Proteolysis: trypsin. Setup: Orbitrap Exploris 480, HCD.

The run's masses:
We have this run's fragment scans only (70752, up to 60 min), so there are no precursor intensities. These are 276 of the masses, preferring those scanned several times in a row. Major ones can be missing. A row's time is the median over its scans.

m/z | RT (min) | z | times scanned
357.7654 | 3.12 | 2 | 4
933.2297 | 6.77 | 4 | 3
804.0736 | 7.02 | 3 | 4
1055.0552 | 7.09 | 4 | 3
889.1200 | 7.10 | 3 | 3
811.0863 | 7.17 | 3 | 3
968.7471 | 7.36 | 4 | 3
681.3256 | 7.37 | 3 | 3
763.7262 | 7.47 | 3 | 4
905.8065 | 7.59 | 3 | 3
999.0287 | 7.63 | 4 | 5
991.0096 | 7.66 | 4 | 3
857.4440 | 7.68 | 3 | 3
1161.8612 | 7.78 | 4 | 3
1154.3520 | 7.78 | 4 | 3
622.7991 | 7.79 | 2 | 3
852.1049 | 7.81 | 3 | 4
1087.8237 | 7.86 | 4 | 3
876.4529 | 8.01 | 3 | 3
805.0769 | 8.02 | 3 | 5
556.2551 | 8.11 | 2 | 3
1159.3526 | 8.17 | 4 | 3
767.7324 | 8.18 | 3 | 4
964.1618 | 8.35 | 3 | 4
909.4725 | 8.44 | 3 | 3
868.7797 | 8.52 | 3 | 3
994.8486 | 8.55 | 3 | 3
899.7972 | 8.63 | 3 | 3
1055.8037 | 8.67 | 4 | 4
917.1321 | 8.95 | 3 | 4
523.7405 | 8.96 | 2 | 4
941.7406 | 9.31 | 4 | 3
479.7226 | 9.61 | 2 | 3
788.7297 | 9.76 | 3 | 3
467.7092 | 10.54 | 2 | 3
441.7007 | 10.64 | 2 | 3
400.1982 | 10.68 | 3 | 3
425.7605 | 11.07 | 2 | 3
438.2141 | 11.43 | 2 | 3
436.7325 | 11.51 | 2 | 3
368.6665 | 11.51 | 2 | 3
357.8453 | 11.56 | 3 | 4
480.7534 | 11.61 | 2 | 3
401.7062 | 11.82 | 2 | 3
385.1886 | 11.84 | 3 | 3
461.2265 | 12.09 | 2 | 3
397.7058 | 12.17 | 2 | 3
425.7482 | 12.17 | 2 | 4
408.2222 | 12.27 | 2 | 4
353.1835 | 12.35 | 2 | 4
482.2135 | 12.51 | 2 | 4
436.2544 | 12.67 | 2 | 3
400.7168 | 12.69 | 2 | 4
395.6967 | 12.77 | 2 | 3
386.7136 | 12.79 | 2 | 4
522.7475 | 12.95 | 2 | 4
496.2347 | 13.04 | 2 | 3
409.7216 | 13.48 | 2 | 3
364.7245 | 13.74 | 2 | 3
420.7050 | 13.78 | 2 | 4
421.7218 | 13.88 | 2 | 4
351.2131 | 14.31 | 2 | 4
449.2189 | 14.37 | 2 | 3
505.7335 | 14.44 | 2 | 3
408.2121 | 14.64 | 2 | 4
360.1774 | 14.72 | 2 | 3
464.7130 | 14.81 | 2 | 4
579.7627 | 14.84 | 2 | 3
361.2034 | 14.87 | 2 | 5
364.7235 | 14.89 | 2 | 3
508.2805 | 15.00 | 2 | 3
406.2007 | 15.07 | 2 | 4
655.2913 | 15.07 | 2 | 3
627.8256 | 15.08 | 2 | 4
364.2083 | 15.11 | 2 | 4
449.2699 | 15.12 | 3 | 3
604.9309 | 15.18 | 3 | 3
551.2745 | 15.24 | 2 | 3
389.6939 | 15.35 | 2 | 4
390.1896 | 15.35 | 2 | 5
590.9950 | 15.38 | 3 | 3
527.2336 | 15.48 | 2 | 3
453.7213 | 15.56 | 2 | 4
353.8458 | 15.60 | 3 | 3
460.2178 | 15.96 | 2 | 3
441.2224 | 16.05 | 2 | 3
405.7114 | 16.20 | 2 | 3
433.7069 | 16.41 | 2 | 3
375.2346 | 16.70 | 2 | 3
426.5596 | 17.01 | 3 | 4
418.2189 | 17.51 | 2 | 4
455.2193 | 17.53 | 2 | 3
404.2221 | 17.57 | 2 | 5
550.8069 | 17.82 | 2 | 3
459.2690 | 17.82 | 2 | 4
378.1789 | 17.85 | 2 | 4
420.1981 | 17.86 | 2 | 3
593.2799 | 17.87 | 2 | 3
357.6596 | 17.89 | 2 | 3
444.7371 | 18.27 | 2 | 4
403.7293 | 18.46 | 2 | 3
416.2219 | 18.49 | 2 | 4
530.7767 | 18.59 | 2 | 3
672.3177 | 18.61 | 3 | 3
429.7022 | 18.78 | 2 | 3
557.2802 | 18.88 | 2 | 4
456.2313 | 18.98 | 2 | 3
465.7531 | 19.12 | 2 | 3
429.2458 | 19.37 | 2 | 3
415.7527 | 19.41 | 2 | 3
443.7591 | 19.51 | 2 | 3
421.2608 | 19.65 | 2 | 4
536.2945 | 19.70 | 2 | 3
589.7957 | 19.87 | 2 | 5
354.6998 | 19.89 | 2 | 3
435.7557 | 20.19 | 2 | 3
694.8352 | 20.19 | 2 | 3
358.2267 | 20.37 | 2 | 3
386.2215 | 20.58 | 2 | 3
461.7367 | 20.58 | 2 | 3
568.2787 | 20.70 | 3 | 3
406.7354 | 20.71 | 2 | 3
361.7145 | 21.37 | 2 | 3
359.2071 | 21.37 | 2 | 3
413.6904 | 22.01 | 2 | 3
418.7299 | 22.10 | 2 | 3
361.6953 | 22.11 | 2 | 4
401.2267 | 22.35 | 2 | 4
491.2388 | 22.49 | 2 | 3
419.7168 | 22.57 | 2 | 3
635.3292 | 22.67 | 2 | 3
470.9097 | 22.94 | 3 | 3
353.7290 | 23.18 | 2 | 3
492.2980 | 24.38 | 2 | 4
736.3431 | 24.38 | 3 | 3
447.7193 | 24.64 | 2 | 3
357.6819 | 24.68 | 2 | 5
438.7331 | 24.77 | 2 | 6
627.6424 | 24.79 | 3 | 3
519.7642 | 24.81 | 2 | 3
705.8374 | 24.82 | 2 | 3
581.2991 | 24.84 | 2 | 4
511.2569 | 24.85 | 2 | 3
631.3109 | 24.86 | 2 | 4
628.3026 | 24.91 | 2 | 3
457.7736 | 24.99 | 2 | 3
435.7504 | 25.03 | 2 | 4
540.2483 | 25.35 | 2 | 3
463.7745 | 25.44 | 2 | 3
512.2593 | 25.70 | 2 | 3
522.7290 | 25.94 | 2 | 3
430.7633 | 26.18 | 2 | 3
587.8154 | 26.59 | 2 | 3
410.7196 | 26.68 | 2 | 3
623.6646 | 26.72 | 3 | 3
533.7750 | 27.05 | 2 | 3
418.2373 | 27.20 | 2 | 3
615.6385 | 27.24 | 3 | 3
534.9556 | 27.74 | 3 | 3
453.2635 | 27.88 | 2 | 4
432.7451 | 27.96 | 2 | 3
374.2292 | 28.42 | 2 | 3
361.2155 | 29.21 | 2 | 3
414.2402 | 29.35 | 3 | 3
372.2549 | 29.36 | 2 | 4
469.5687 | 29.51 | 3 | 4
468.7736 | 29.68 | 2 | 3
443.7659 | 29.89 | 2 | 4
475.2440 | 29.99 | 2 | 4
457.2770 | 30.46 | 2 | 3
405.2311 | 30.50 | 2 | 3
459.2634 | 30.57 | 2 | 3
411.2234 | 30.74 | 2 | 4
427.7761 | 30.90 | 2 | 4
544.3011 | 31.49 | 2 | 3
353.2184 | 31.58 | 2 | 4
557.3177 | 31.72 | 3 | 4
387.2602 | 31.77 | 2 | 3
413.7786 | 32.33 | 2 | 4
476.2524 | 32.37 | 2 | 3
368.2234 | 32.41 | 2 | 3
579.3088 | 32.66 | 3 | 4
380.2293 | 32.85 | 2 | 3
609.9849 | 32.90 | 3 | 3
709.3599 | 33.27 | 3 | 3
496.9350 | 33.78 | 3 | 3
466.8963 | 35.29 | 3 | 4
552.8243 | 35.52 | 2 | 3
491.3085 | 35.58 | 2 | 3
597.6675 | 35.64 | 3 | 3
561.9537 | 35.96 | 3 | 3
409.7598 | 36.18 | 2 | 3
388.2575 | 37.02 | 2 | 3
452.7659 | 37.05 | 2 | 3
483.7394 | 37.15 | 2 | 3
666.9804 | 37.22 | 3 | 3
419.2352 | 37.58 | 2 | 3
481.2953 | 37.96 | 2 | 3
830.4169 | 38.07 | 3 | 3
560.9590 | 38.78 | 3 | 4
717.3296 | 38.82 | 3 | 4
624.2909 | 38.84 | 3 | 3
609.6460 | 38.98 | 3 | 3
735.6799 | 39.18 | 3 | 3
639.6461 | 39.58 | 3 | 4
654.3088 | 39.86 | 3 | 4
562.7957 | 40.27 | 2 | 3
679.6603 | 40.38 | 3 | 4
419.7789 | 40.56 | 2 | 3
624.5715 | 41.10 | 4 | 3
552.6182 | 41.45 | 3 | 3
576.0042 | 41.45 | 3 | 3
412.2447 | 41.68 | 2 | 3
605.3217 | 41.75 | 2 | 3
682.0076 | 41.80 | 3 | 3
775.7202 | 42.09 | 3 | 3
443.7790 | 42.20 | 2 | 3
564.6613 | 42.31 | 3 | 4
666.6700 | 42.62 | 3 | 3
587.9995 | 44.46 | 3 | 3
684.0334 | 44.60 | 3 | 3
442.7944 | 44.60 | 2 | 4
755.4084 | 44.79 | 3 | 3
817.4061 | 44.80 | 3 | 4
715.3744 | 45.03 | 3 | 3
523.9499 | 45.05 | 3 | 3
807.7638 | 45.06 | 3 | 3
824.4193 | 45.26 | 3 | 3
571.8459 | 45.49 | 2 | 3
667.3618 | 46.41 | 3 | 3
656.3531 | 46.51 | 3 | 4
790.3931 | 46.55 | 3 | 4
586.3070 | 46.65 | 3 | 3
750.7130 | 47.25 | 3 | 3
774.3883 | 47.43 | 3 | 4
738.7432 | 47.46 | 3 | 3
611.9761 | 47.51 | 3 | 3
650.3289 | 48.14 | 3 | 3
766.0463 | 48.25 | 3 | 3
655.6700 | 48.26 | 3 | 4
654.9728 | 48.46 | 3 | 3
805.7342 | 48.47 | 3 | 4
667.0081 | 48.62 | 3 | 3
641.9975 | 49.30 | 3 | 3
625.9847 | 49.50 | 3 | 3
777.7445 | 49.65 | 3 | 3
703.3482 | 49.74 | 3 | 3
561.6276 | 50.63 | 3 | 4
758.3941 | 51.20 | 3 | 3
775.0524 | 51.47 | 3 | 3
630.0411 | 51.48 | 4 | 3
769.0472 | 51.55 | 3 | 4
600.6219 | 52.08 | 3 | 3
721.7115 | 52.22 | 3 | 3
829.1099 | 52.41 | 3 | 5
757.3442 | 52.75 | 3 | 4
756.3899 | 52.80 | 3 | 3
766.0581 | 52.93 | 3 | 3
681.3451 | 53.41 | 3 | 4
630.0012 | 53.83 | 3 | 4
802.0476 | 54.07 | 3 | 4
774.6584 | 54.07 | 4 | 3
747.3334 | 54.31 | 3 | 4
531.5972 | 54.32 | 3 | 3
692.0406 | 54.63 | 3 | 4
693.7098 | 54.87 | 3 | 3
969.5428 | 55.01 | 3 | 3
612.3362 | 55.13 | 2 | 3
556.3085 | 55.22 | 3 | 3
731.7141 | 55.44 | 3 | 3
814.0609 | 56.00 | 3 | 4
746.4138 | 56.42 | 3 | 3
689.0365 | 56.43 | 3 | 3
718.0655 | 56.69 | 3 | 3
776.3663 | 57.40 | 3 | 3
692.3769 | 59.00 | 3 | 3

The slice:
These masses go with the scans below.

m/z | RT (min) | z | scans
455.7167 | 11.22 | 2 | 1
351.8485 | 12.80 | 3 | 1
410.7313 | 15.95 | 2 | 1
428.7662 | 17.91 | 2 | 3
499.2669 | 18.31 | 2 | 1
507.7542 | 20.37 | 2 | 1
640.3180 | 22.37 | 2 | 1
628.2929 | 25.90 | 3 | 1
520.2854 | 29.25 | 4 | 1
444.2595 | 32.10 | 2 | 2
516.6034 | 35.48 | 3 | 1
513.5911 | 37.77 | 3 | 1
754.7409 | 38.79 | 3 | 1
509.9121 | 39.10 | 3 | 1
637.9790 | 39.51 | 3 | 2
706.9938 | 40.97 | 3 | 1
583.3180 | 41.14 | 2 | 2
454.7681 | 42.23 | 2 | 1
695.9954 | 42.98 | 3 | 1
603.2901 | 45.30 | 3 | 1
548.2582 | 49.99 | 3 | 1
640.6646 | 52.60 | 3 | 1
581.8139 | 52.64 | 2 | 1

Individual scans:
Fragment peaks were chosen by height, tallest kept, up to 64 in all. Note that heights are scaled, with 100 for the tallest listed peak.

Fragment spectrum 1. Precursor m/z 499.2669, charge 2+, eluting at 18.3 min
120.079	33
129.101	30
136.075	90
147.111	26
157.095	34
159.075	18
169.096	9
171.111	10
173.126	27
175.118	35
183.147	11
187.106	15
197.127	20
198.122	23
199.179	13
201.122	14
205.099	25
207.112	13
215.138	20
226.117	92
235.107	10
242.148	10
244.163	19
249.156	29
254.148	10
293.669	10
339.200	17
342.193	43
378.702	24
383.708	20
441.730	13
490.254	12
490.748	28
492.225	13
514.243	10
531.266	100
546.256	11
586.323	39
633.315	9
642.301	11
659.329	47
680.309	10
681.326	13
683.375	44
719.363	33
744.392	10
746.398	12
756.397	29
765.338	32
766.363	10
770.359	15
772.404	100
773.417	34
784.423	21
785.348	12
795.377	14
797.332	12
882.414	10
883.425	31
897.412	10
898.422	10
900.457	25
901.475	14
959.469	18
Call: PQLQPGMAR (secure)
Fragment annotation: {"y1": 175.118, "y5": 531.266, "y6": 659.329, "y7": 772.404, "y8": 900.457, "b2": 226.117, "b3": 339.200, "y5-NH3": 514.243, "y6-NH3": 642.301, "y8-NH3": 883.425, "a2": 198.122, "precursor-H2O^2": 490.254, "precursor-NH3^2": 490.748}

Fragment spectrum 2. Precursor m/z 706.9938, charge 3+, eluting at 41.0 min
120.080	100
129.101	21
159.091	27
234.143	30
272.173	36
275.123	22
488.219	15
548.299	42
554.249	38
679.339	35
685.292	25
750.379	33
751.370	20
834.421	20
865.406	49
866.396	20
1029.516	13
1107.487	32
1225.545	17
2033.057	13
Call: WIHHFGVDDFDAMTNVSK (probable)
Fragment annotation: {"y2": 234.143, "y5": 548.299, "y6": 679.339, "y7": 750.379, "y8": 865.406, "b9": 1107.487, "b9^2": 554.249, "b11^2": 685.292, "y1-H2O": 129.101, "a2": 272.173, "internal-HH": 275.123, "immonium F": 120.080, "immonium W": 159.091}

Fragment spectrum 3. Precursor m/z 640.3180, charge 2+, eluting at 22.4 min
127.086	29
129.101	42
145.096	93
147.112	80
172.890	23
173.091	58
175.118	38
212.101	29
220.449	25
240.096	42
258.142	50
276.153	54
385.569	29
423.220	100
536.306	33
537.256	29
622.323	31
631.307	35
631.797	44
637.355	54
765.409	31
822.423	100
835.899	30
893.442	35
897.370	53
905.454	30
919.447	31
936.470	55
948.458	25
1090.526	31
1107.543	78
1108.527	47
Call: ATGNNGQTLFEK (secure)
Fragment annotation: {"y1": 147.112, "y2": 276.153, "y3": 423.220, "y4": 536.306, "y5": 637.355, "y6": 765.409, "y7": 822.423, "y8": 936.470, "y10": 1107.543, "b2": 173.091, "y1-H2O": 129.101, "y2-H2O": 258.142, "y8-NH3": 919.447, "y10-NH3": 1090.526, "b3-H2O": 212.101, "a2": 145.096, "precursor-H2O^2": 631.307, "precursor-NH3^2": 631.797}

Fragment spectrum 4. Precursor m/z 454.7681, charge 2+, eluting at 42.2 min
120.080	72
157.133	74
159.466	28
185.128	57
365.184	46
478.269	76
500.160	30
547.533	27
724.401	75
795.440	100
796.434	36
Call: IAFVLSMK (secure)
Fragment annotation: {"y3": 365.184, "y4": 478.269, "y6": 724.401, "y7": 795.440, "b2": 185.128, "a2": 157.133, "immonium F": 120.080}

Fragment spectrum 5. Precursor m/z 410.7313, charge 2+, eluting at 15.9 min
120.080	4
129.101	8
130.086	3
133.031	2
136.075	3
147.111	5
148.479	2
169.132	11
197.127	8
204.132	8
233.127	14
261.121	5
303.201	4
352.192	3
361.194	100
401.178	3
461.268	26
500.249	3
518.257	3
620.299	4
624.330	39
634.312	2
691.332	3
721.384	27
Call: VPYGTVGK (secure)
Fragment annotation: {"y1": 147.111, "y2": 204.132, "y3": 303.201, "y5": 461.268, "y6": 624.330, "y7": 721.384, "y7^2": 361.194, "b2": 197.127, "b5": 518.257, "y1-H2O": 129.101, "y1-NH3": 130.086, "y7-H2O^2": 352.192, "b5-H2O": 500.249, "a2": 169.132, "internal-PY-CO": 233.127, "internal-PY": 261.121, "immonium Y": 136.075}

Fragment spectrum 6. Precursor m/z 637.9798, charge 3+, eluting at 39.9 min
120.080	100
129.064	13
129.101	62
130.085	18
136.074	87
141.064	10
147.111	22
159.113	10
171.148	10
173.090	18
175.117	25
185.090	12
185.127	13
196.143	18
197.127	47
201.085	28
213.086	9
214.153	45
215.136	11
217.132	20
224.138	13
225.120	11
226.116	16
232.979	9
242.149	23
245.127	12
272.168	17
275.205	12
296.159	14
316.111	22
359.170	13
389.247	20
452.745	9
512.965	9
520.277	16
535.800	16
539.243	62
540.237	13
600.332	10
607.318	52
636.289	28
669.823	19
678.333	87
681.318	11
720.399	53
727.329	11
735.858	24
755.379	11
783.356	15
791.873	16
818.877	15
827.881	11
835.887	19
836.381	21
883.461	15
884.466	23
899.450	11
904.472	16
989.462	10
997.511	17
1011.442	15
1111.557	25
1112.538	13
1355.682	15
Call: QLAEDPFNNYLSMNKK (secure)
Fragment annotation: {"y1": 147.111, "y2": 275.205, "y3": 389.247, "y4": 520.277, "y5": 607.318, "y6": 720.399, "y7": 883.461, "y8": 997.511, "y9": 1111.557, "y11": 1355.682, "y11^2": 678.333, "y12^2": 735.858, "y14^2": 835.887, "b2": 242.149, "y1-H2O": 129.101, "y1-NH3": 130.085, "y11-NH3^2": 669.823, "y12-NH3^2": 727.329, "y13-NH3^2": 791.873, "b2-H2O": 224.138, "b2-NH3": 225.120, "b3-NH3": 296.159, "b5-H2O": 539.243, "b5-NH3": 540.237, "b6-H2O": 636.289, "b7-H2O": 783.356, "b9-H2O": 1011.442, "a2": 214.153, "internal-AE-CO": 173.090, "internal-DP-CO": 185.090, "internal-LA": 185.127, "internal-AE": 201.085, "internal-DP": 213.086, "internal-PF-CO": 217.132, "internal-PF": 245.127, "internal-AED": 316.111, "internal-PFN": 359.170, "immonium F": 120.080, "immonium Y": 136.074, "y14^2 isotope": 836.381}

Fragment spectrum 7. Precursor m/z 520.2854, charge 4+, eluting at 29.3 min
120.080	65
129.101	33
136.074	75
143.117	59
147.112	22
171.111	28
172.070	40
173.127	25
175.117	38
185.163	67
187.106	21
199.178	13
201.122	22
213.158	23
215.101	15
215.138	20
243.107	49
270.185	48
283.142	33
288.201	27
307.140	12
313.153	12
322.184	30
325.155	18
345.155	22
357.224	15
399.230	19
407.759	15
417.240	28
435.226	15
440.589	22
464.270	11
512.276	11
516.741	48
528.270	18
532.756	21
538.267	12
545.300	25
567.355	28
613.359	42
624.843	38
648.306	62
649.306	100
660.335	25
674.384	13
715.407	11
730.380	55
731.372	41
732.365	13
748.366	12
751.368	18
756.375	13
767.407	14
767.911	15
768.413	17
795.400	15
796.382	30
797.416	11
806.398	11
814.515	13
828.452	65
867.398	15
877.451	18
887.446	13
Call: SLRPLPDKFHGVADQELR (secure)
Fragment annotation: {"y1": 175.117, "y2": 288.201, "y3": 417.240, "y4": 545.300, "y5": 660.335, "y6": 731.372, "y8": 887.446, "y13^2": 756.375, "b2": 201.122, "b3": 357.224, "b5": 567.355, "b11^2": 624.843, "b12^2": 674.384, "b14^2": 767.407, "y3-H2O": 399.230, "y4-NH3": 528.270, "y8-H2O^2": 435.226, "a2": 173.127, "immonium F": 120.080, "b14^2 isotope": 767.911, "b14^2 2nd isotope": 768.413}

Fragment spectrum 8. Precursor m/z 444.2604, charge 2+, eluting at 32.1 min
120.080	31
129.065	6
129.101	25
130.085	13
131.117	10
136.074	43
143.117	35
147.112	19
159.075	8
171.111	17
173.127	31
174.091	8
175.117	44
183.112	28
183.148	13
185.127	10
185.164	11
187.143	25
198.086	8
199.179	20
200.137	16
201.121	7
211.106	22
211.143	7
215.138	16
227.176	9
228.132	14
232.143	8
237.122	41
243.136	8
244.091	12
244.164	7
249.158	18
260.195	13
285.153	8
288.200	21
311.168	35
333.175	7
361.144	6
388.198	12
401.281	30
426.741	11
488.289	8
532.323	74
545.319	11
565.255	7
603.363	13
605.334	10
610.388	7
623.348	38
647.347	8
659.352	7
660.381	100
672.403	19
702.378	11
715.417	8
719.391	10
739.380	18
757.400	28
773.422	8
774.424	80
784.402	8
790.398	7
Call: LNGAMLLR (secure)
Fragment annotation: {"y1": 175.117, "y2": 288.200, "y3": 401.281, "y4": 532.323, "y5": 603.363, "y6": 660.381, "y7": 774.424, "b2": 228.132, "b3": 285.153, "y7-NH3": 757.400, "b2-NH3": 211.106, "a2": 200.137}

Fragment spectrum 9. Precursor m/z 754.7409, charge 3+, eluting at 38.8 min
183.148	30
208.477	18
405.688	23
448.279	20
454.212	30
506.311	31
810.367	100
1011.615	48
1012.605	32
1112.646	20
Call: DESRPPQPIETPVTNNIILK with an M+1 precursor (uncertain)
Fragment annotation: {"y9": 1011.615, "y9^2": 506.311, "y10": 1112.646, "b7": 810.367, "b7^2": 405.688, "b8^2": 454.212}

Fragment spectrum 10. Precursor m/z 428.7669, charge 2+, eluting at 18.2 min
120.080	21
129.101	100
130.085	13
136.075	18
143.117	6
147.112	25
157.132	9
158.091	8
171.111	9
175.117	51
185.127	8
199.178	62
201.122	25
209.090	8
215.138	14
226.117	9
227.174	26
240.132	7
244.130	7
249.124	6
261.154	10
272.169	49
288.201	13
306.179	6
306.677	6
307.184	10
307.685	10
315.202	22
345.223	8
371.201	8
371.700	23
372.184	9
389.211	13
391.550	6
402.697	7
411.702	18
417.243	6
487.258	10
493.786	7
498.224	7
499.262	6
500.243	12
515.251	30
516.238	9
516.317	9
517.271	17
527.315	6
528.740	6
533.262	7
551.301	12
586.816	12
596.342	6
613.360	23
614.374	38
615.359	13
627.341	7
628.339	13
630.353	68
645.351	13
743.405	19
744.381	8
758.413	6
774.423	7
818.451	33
Call: none found

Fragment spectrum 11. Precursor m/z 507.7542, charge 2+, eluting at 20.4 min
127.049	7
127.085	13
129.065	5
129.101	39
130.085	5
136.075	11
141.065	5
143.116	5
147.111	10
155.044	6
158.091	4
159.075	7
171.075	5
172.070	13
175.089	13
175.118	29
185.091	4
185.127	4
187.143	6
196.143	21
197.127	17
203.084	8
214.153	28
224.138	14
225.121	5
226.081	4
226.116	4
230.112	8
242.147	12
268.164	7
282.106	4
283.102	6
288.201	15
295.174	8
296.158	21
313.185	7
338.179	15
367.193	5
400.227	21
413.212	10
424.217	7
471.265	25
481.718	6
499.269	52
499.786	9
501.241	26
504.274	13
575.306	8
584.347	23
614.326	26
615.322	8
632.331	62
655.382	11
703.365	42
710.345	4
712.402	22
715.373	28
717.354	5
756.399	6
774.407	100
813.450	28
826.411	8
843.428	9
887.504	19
Call: GNQTLYYR (secure)
Fragment annotation: {"y1": 175.118, "y2": 338.179, "y3": 501.241, "y4": 614.326, "y5": 715.373, "y6": 843.428, "b2": 172.070, "y1-NH3": 158.091, "y6-NH3": 826.411, "y6-H2O^2": 413.212, "b2-NH3": 155.044, "b3-NH3": 283.102, "immonium Y": 136.075}

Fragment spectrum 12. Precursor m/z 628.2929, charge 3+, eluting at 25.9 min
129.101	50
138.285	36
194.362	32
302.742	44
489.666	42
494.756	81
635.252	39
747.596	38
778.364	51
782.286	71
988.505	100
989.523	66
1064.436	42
Call: M(ox)RTDDM(ox)LPIC(cam)DKLDK (probable)
Fragment annotation: {"y6": 778.364, "y8": 988.505, "y8^2": 494.756, "b5": 635.252, "b6": 782.286, "y1-H2O": 129.101}

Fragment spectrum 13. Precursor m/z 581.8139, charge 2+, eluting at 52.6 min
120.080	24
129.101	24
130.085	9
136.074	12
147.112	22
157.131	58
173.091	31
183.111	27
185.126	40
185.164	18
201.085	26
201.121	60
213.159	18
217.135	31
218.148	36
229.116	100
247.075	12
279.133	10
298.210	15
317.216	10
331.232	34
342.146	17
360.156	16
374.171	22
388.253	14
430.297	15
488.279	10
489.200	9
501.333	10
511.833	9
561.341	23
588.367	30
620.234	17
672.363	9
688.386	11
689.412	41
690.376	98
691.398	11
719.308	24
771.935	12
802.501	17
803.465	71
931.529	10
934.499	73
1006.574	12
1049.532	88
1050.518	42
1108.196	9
Call: IDMLEMVLAK (secure)
Fragment annotation: {"y1": 147.112, "y2": 218.148, "y3": 331.232, "y4": 430.297, "y5": 561.341, "y6": 690.376, "y7": 803.465, "y8": 934.499, "y9": 1049.532, "b2": 229.116, "b3": 360.156, "y1-H2O": 129.101, "y1-NH3": 130.085, "y6-H2O": 672.363, "b3-H2O": 342.146, "a2": 201.121, "internal-VL-CO": 185.164, "internal-VL": 213.159, "internal-MLE": 374.171, "internal-DMLE": 489.200}
Likely co-fragmented peptide: AILVESAEELTSLAVAK, charge 3, m/z 582.00; its peaks: b2 185.126, b3 298.210, y3 317.216, y4 388.253, y5 501.333, y6 588.367, y7 689.412, y8 802.501

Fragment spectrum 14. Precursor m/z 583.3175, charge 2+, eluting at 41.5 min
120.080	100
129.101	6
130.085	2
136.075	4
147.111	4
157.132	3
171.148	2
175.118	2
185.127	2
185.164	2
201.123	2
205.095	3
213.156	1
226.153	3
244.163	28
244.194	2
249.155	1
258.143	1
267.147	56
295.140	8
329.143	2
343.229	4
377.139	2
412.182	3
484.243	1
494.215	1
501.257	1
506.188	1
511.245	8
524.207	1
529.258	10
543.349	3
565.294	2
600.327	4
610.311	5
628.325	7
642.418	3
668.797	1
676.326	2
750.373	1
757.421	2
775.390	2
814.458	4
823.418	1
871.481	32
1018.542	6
Call: FFGGDVSLVPK (secure)
Fragment annotation: {"y1": 147.111, "y2": 244.163, "y3": 343.229, "y5": 543.349, "y6": 642.418, "y8": 814.458, "y9": 871.481, "y10": 1018.542, "b2": 295.140, "b5": 524.207, "y1-H2O": 129.101, "y1-NH3": 130.085, "y2-H2O": 226.153, "y10-NH3^2": 501.257, "b5-H2O": 506.188, "a2": 267.147, "internal-LV-CO": 185.164, "internal-SL": 201.123, "internal-FG": 205.095, "internal-LV": 213.156, "internal-GGDV": 329.143, "internal-FGGD": 377.139, "immonium F": 120.080}

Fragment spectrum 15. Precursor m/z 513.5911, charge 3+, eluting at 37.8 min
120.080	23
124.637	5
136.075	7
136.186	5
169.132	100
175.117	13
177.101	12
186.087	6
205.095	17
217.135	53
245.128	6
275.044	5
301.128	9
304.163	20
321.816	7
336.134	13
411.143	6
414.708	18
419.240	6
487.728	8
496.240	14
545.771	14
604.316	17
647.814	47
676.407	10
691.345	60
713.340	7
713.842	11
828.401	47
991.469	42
Call: LMGFVYHSGQLMR (secure)
Fragment annotation: {"y1": 175.117, "y3": 419.240, "y5": 604.316, "y6": 691.345, "y7": 828.401, "y7^2": 414.708, "y8": 991.469, "y8^2": 496.240, "y9^2": 545.771, "y11^2": 647.814, "y12^2": 713.340, "b2": 245.128, "b9-H2O^2": 487.728, "a2": 217.135, "internal-GF-CO": 177.101, "internal-GQ": 186.087, "internal-GF": 205.095, "internal-YH": 301.128, "internal-GFV": 304.163, "internal-MGF": 336.134, "immonium F": 120.080, "immonium Y": 136.075, "y12^2 isotope": 713.842}

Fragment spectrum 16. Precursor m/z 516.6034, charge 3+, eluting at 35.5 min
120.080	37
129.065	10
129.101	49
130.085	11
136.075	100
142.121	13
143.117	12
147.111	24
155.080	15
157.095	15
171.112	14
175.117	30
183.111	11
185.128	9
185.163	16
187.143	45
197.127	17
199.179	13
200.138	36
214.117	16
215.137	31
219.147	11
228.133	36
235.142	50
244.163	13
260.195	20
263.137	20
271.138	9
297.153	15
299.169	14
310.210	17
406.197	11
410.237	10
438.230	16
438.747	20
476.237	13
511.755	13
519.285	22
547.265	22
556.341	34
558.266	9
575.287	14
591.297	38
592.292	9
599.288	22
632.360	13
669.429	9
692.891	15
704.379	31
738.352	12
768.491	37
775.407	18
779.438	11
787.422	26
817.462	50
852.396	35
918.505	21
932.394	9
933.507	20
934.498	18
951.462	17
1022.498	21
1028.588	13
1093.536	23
Call: AGVNLAAVNYHFGSK (secure)
Fragment annotation: {"y1": 147.111, "y4": 438.230, "y5": 575.287, "y6": 738.352, "y7": 852.396, "y8": 951.462, "y8^2": 476.237, "y9": 1022.498, "y9^2": 511.755, "y10": 1093.536, "y10^2": 547.265, "b2": 129.065, "b3": 228.133, "y1-H2O": 129.101, "y1-NH3": 130.085, "y5-NH3": 558.266, "a3": 200.138, "internal-GVN": 271.138, "internal-NLA": 299.169, "immonium F": 120.080, "immonium Y": 136.075}

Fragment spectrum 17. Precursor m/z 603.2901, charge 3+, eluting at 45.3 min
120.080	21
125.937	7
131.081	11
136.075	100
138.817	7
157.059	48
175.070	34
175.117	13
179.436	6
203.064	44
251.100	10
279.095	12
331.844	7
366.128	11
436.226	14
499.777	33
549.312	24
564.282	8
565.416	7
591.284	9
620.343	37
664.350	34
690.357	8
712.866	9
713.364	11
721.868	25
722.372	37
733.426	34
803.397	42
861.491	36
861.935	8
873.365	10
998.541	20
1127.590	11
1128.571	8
Call: SDYDSLEHQLALFNR (secure)
Fragment annotation: {"y1": 175.117, "y3": 436.226, "y4": 549.312, "y5": 620.343, "y6": 733.426, "y7": 861.491, "y8": 998.541, "y8^2": 499.777, "y9": 1127.590, "y11^2": 664.350, "y12^2": 721.868, "y13^2": 803.397, "b2": 203.064, "b3": 366.128, "y12-H2O^2": 712.866, "y12-NH3^2": 713.364, "a2": 175.070, "internal-DY-CO": 251.100, "internal-DY": 279.095, "immonium F": 120.080, "immonium Y": 136.075, "y12^2 isotope": 722.372}

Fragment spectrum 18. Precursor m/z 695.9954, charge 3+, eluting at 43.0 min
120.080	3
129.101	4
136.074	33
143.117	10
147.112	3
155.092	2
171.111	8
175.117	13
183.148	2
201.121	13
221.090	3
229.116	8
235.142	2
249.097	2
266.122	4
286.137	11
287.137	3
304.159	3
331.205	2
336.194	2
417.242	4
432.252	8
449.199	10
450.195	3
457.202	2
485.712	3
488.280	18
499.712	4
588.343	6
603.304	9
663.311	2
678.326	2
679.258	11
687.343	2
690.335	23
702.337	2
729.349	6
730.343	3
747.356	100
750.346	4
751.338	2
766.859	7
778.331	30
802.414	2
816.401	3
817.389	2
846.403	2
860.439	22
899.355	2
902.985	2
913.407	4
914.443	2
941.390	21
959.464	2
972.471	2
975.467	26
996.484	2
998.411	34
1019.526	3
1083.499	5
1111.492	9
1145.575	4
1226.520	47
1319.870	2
Call: DDRYEVYGLDIGSDAIER (secure)
Fragment annotation: {"y1": 175.117, "y2": 304.159, "y3": 417.242, "y4": 488.280, "y5": 603.304, "y6": 690.335, "y7": 747.356, "y8": 860.439, "y9": 975.467, "y11": 1145.575, "b5": 679.258, "b6": 778.331, "b7": 941.390, "b8": 998.411, "b8^2": 499.712, "b9": 1111.492, "b10": 1226.520, "y7-H2O": 729.349, "a9": 1083.499, "internal-GL-CO": 143.117, "internal-GL": 171.111, "internal-EV-CO": 201.121, "internal-YG": 221.090, "internal-EV": 229.116, "internal-GLD": 286.137, "internal-EVYG": 449.199, "immonium Y": 136.074}

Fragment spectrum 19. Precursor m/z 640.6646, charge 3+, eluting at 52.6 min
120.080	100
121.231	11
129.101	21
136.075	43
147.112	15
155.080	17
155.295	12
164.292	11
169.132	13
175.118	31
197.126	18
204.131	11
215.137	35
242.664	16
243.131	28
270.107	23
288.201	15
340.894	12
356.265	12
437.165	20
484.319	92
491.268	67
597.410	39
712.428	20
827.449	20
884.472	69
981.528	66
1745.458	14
Call: ELLSAYDFPGDDLPVVR(me) (uncertain)
Fragment annotation: {"y2": 288.201, "y4": 484.319, "y4^2": 242.664, "y5": 597.410, "y6": 712.428, "y7": 827.449, "y8": 884.472, "y9": 981.528, "y9^2": 491.268, "b2": 243.131, "a2": 215.137, "internal-PG": 155.080, "internal-PV-CO": 169.132, "internal-PV": 197.126, "internal-PGD": 270.107, "internal-SAYD": 437.165, "immonium F": 120.080, "immonium Y": 136.075}

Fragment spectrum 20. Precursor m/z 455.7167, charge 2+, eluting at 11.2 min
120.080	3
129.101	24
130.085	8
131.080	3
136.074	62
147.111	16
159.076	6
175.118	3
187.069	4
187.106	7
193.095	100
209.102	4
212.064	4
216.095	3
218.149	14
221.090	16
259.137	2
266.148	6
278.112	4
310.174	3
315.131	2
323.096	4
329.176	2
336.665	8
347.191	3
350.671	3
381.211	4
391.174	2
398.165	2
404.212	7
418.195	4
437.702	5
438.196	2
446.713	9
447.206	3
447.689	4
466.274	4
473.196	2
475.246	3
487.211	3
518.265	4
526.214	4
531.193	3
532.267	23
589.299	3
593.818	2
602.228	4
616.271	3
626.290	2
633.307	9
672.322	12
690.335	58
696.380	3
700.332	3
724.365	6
Call: GYGTGAGEAK (secure)
Fragment annotation: {"y1": 147.111, "y2": 218.149, "y3": 347.191, "y4": 404.212, "y5": 475.246, "y6": 532.267, "y7": 633.307, "y8": 690.335, "b2": 221.090, "b3": 278.112, "y1-H2O": 129.101, "y1-NH3": 130.085, "y3-H2O": 329.176, "y8-H2O": 672.322, "y8-H2O^2": 336.665, "y9-H2O^2": 418.195, "a2": 193.095, "precursor-H2O^2": 446.713, "precursor-NH3^2": 447.206, "internal-GT-CO": 131.080, "internal-GT": 159.076, "internal-GE": 187.069, "internal-GTG": 216.095, "immonium Y": 136.074}

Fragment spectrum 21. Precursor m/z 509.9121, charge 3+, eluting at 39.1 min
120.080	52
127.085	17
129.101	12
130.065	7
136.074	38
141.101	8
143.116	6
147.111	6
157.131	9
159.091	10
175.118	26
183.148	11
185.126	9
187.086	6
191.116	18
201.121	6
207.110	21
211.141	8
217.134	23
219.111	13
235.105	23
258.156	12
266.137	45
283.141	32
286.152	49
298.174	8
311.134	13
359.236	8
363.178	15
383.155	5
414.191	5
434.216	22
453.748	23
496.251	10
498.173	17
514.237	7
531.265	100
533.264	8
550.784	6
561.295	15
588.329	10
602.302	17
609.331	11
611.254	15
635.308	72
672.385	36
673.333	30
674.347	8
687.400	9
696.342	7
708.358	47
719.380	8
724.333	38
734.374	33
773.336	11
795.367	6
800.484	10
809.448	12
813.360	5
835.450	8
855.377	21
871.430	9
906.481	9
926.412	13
Call: NMHDLLMAAPAGMR (secure)
Fragment annotation: {"y1": 175.118, "y3": 363.178, "y4": 434.216, "y5": 531.265, "y5^2": 266.137, "y6": 602.302, "y7": 673.333, "b4": 498.173, "b5": 611.254, "b6": 724.333, "b7": 855.377, "b8": 926.412, "y5-NH3": 514.237, "a6": 696.342}

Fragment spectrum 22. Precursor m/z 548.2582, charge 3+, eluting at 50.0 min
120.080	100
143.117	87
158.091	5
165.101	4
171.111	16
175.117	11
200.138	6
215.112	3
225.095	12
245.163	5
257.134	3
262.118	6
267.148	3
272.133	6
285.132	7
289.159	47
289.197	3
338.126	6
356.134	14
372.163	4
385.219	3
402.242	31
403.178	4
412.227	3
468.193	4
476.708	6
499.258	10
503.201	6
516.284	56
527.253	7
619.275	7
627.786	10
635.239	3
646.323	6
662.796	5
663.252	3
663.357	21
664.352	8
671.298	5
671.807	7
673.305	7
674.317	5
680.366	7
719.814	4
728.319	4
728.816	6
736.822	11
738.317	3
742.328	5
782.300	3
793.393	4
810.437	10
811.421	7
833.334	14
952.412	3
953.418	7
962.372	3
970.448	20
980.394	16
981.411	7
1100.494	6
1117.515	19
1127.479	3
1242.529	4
Call: GLMSHFC(cam)FFNLGGR (secure)
Fragment annotation: {"y1": 175.117, "y3": 289.159, "y4": 402.242, "y5": 516.284, "y6": 663.357, "y8": 970.448, "y9": 1117.515, "y10^2": 627.786, "y11^2": 671.298, "y12^2": 736.822, "b2": 171.111, "b6": 673.305, "b7": 833.334, "b8": 980.394, "b9": 1127.479, "y1-NH3": 158.091, "y2-NH3": 215.112, "y3-NH3": 272.133, "y4-NH3": 385.219, "y5-NH3": 499.258, "y6-NH3": 646.323, "y7-NH3": 793.393, "y8-NH3": 953.418, "y9-NH3": 1100.494, "y10-NH3^2": 619.275, "y11-NH3^2": 662.796, "y12-NH3^2": 728.319, "a2": 143.117, "a8": 952.412, "internal-SH": 225.095, "internal-FN": 262.118, "internal-HF": 285.132, "internal-MSH-H2O": 338.126, "internal-MSH": 356.134, "internal-SHF": 372.163, "internal-MSHF": 503.201, "immonium F": 120.080, "y12-NH3^2 isotope": 728.816}

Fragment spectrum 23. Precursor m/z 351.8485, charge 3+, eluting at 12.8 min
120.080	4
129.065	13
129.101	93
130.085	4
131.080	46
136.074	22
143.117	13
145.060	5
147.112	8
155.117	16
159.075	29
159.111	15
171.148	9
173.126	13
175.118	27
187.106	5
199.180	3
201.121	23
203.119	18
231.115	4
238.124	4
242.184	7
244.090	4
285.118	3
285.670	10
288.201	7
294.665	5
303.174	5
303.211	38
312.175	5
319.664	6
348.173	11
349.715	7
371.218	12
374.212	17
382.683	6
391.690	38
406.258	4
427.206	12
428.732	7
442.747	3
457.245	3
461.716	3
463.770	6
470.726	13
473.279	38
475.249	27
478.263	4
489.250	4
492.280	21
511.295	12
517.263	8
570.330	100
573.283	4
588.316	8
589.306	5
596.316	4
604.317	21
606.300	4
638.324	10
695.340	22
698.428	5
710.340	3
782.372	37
Call: ISASGYGDKR (secure)
Fragment annotation: {"y1": 175.118, "y2": 303.211, "y5": 638.324, "y5^2": 319.664, "y6": 695.340, "y6^2": 348.173, "y7": 782.372, "y7^2": 391.690, "y8^2": 427.206, "y9^2": 470.726, "b2": 201.121, "y4-H2O": 457.245, "y7-H2O^2": 382.683, "y9-H2O^2": 461.716, "a2": 173.126, "immonium Y": 136.074}

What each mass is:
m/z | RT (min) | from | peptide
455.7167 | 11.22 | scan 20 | GYGTGAGEAK
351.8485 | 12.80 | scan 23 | ISASGYGDKR
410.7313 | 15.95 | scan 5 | VPYGTVGK
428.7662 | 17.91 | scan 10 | no label
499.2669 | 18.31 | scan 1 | PQLQPGMAR
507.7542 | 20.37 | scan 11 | GNQTLYYR
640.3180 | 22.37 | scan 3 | ATGNNGQTLFEK
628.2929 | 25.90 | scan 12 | M(ox)RTDDM(ox)LPIC(cam)DKLDK
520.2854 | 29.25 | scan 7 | SLRPLPDKFHGVADQELR
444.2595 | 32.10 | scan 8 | LNGAMLLR
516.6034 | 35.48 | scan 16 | AGVNLAAVNYHFGSK
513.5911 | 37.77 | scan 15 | LMGFVYHSGQLMR
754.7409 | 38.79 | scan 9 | DESRPPQPIETPVTNNIILK with an M+1 precursor (uncertain)
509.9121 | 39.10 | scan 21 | NMHDLLMAAPAGMR
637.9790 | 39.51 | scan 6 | QLAEDPFNNYLSMNKK
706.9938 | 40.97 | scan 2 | WIHHFGVDDFDAMTNVSK
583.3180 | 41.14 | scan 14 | FFGGDVSLVPK
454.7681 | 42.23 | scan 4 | IAFVLSMK
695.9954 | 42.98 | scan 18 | DDRYEVYGLDIGSDAIER
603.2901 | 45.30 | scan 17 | SDYDSLEHQLALFNR
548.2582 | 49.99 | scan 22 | GLMSHFC(cam)FFNLGGR
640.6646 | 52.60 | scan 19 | ELLSAYDFPGDDLPVVR(me) (uncertain)
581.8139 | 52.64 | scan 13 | IDMLEMVLAK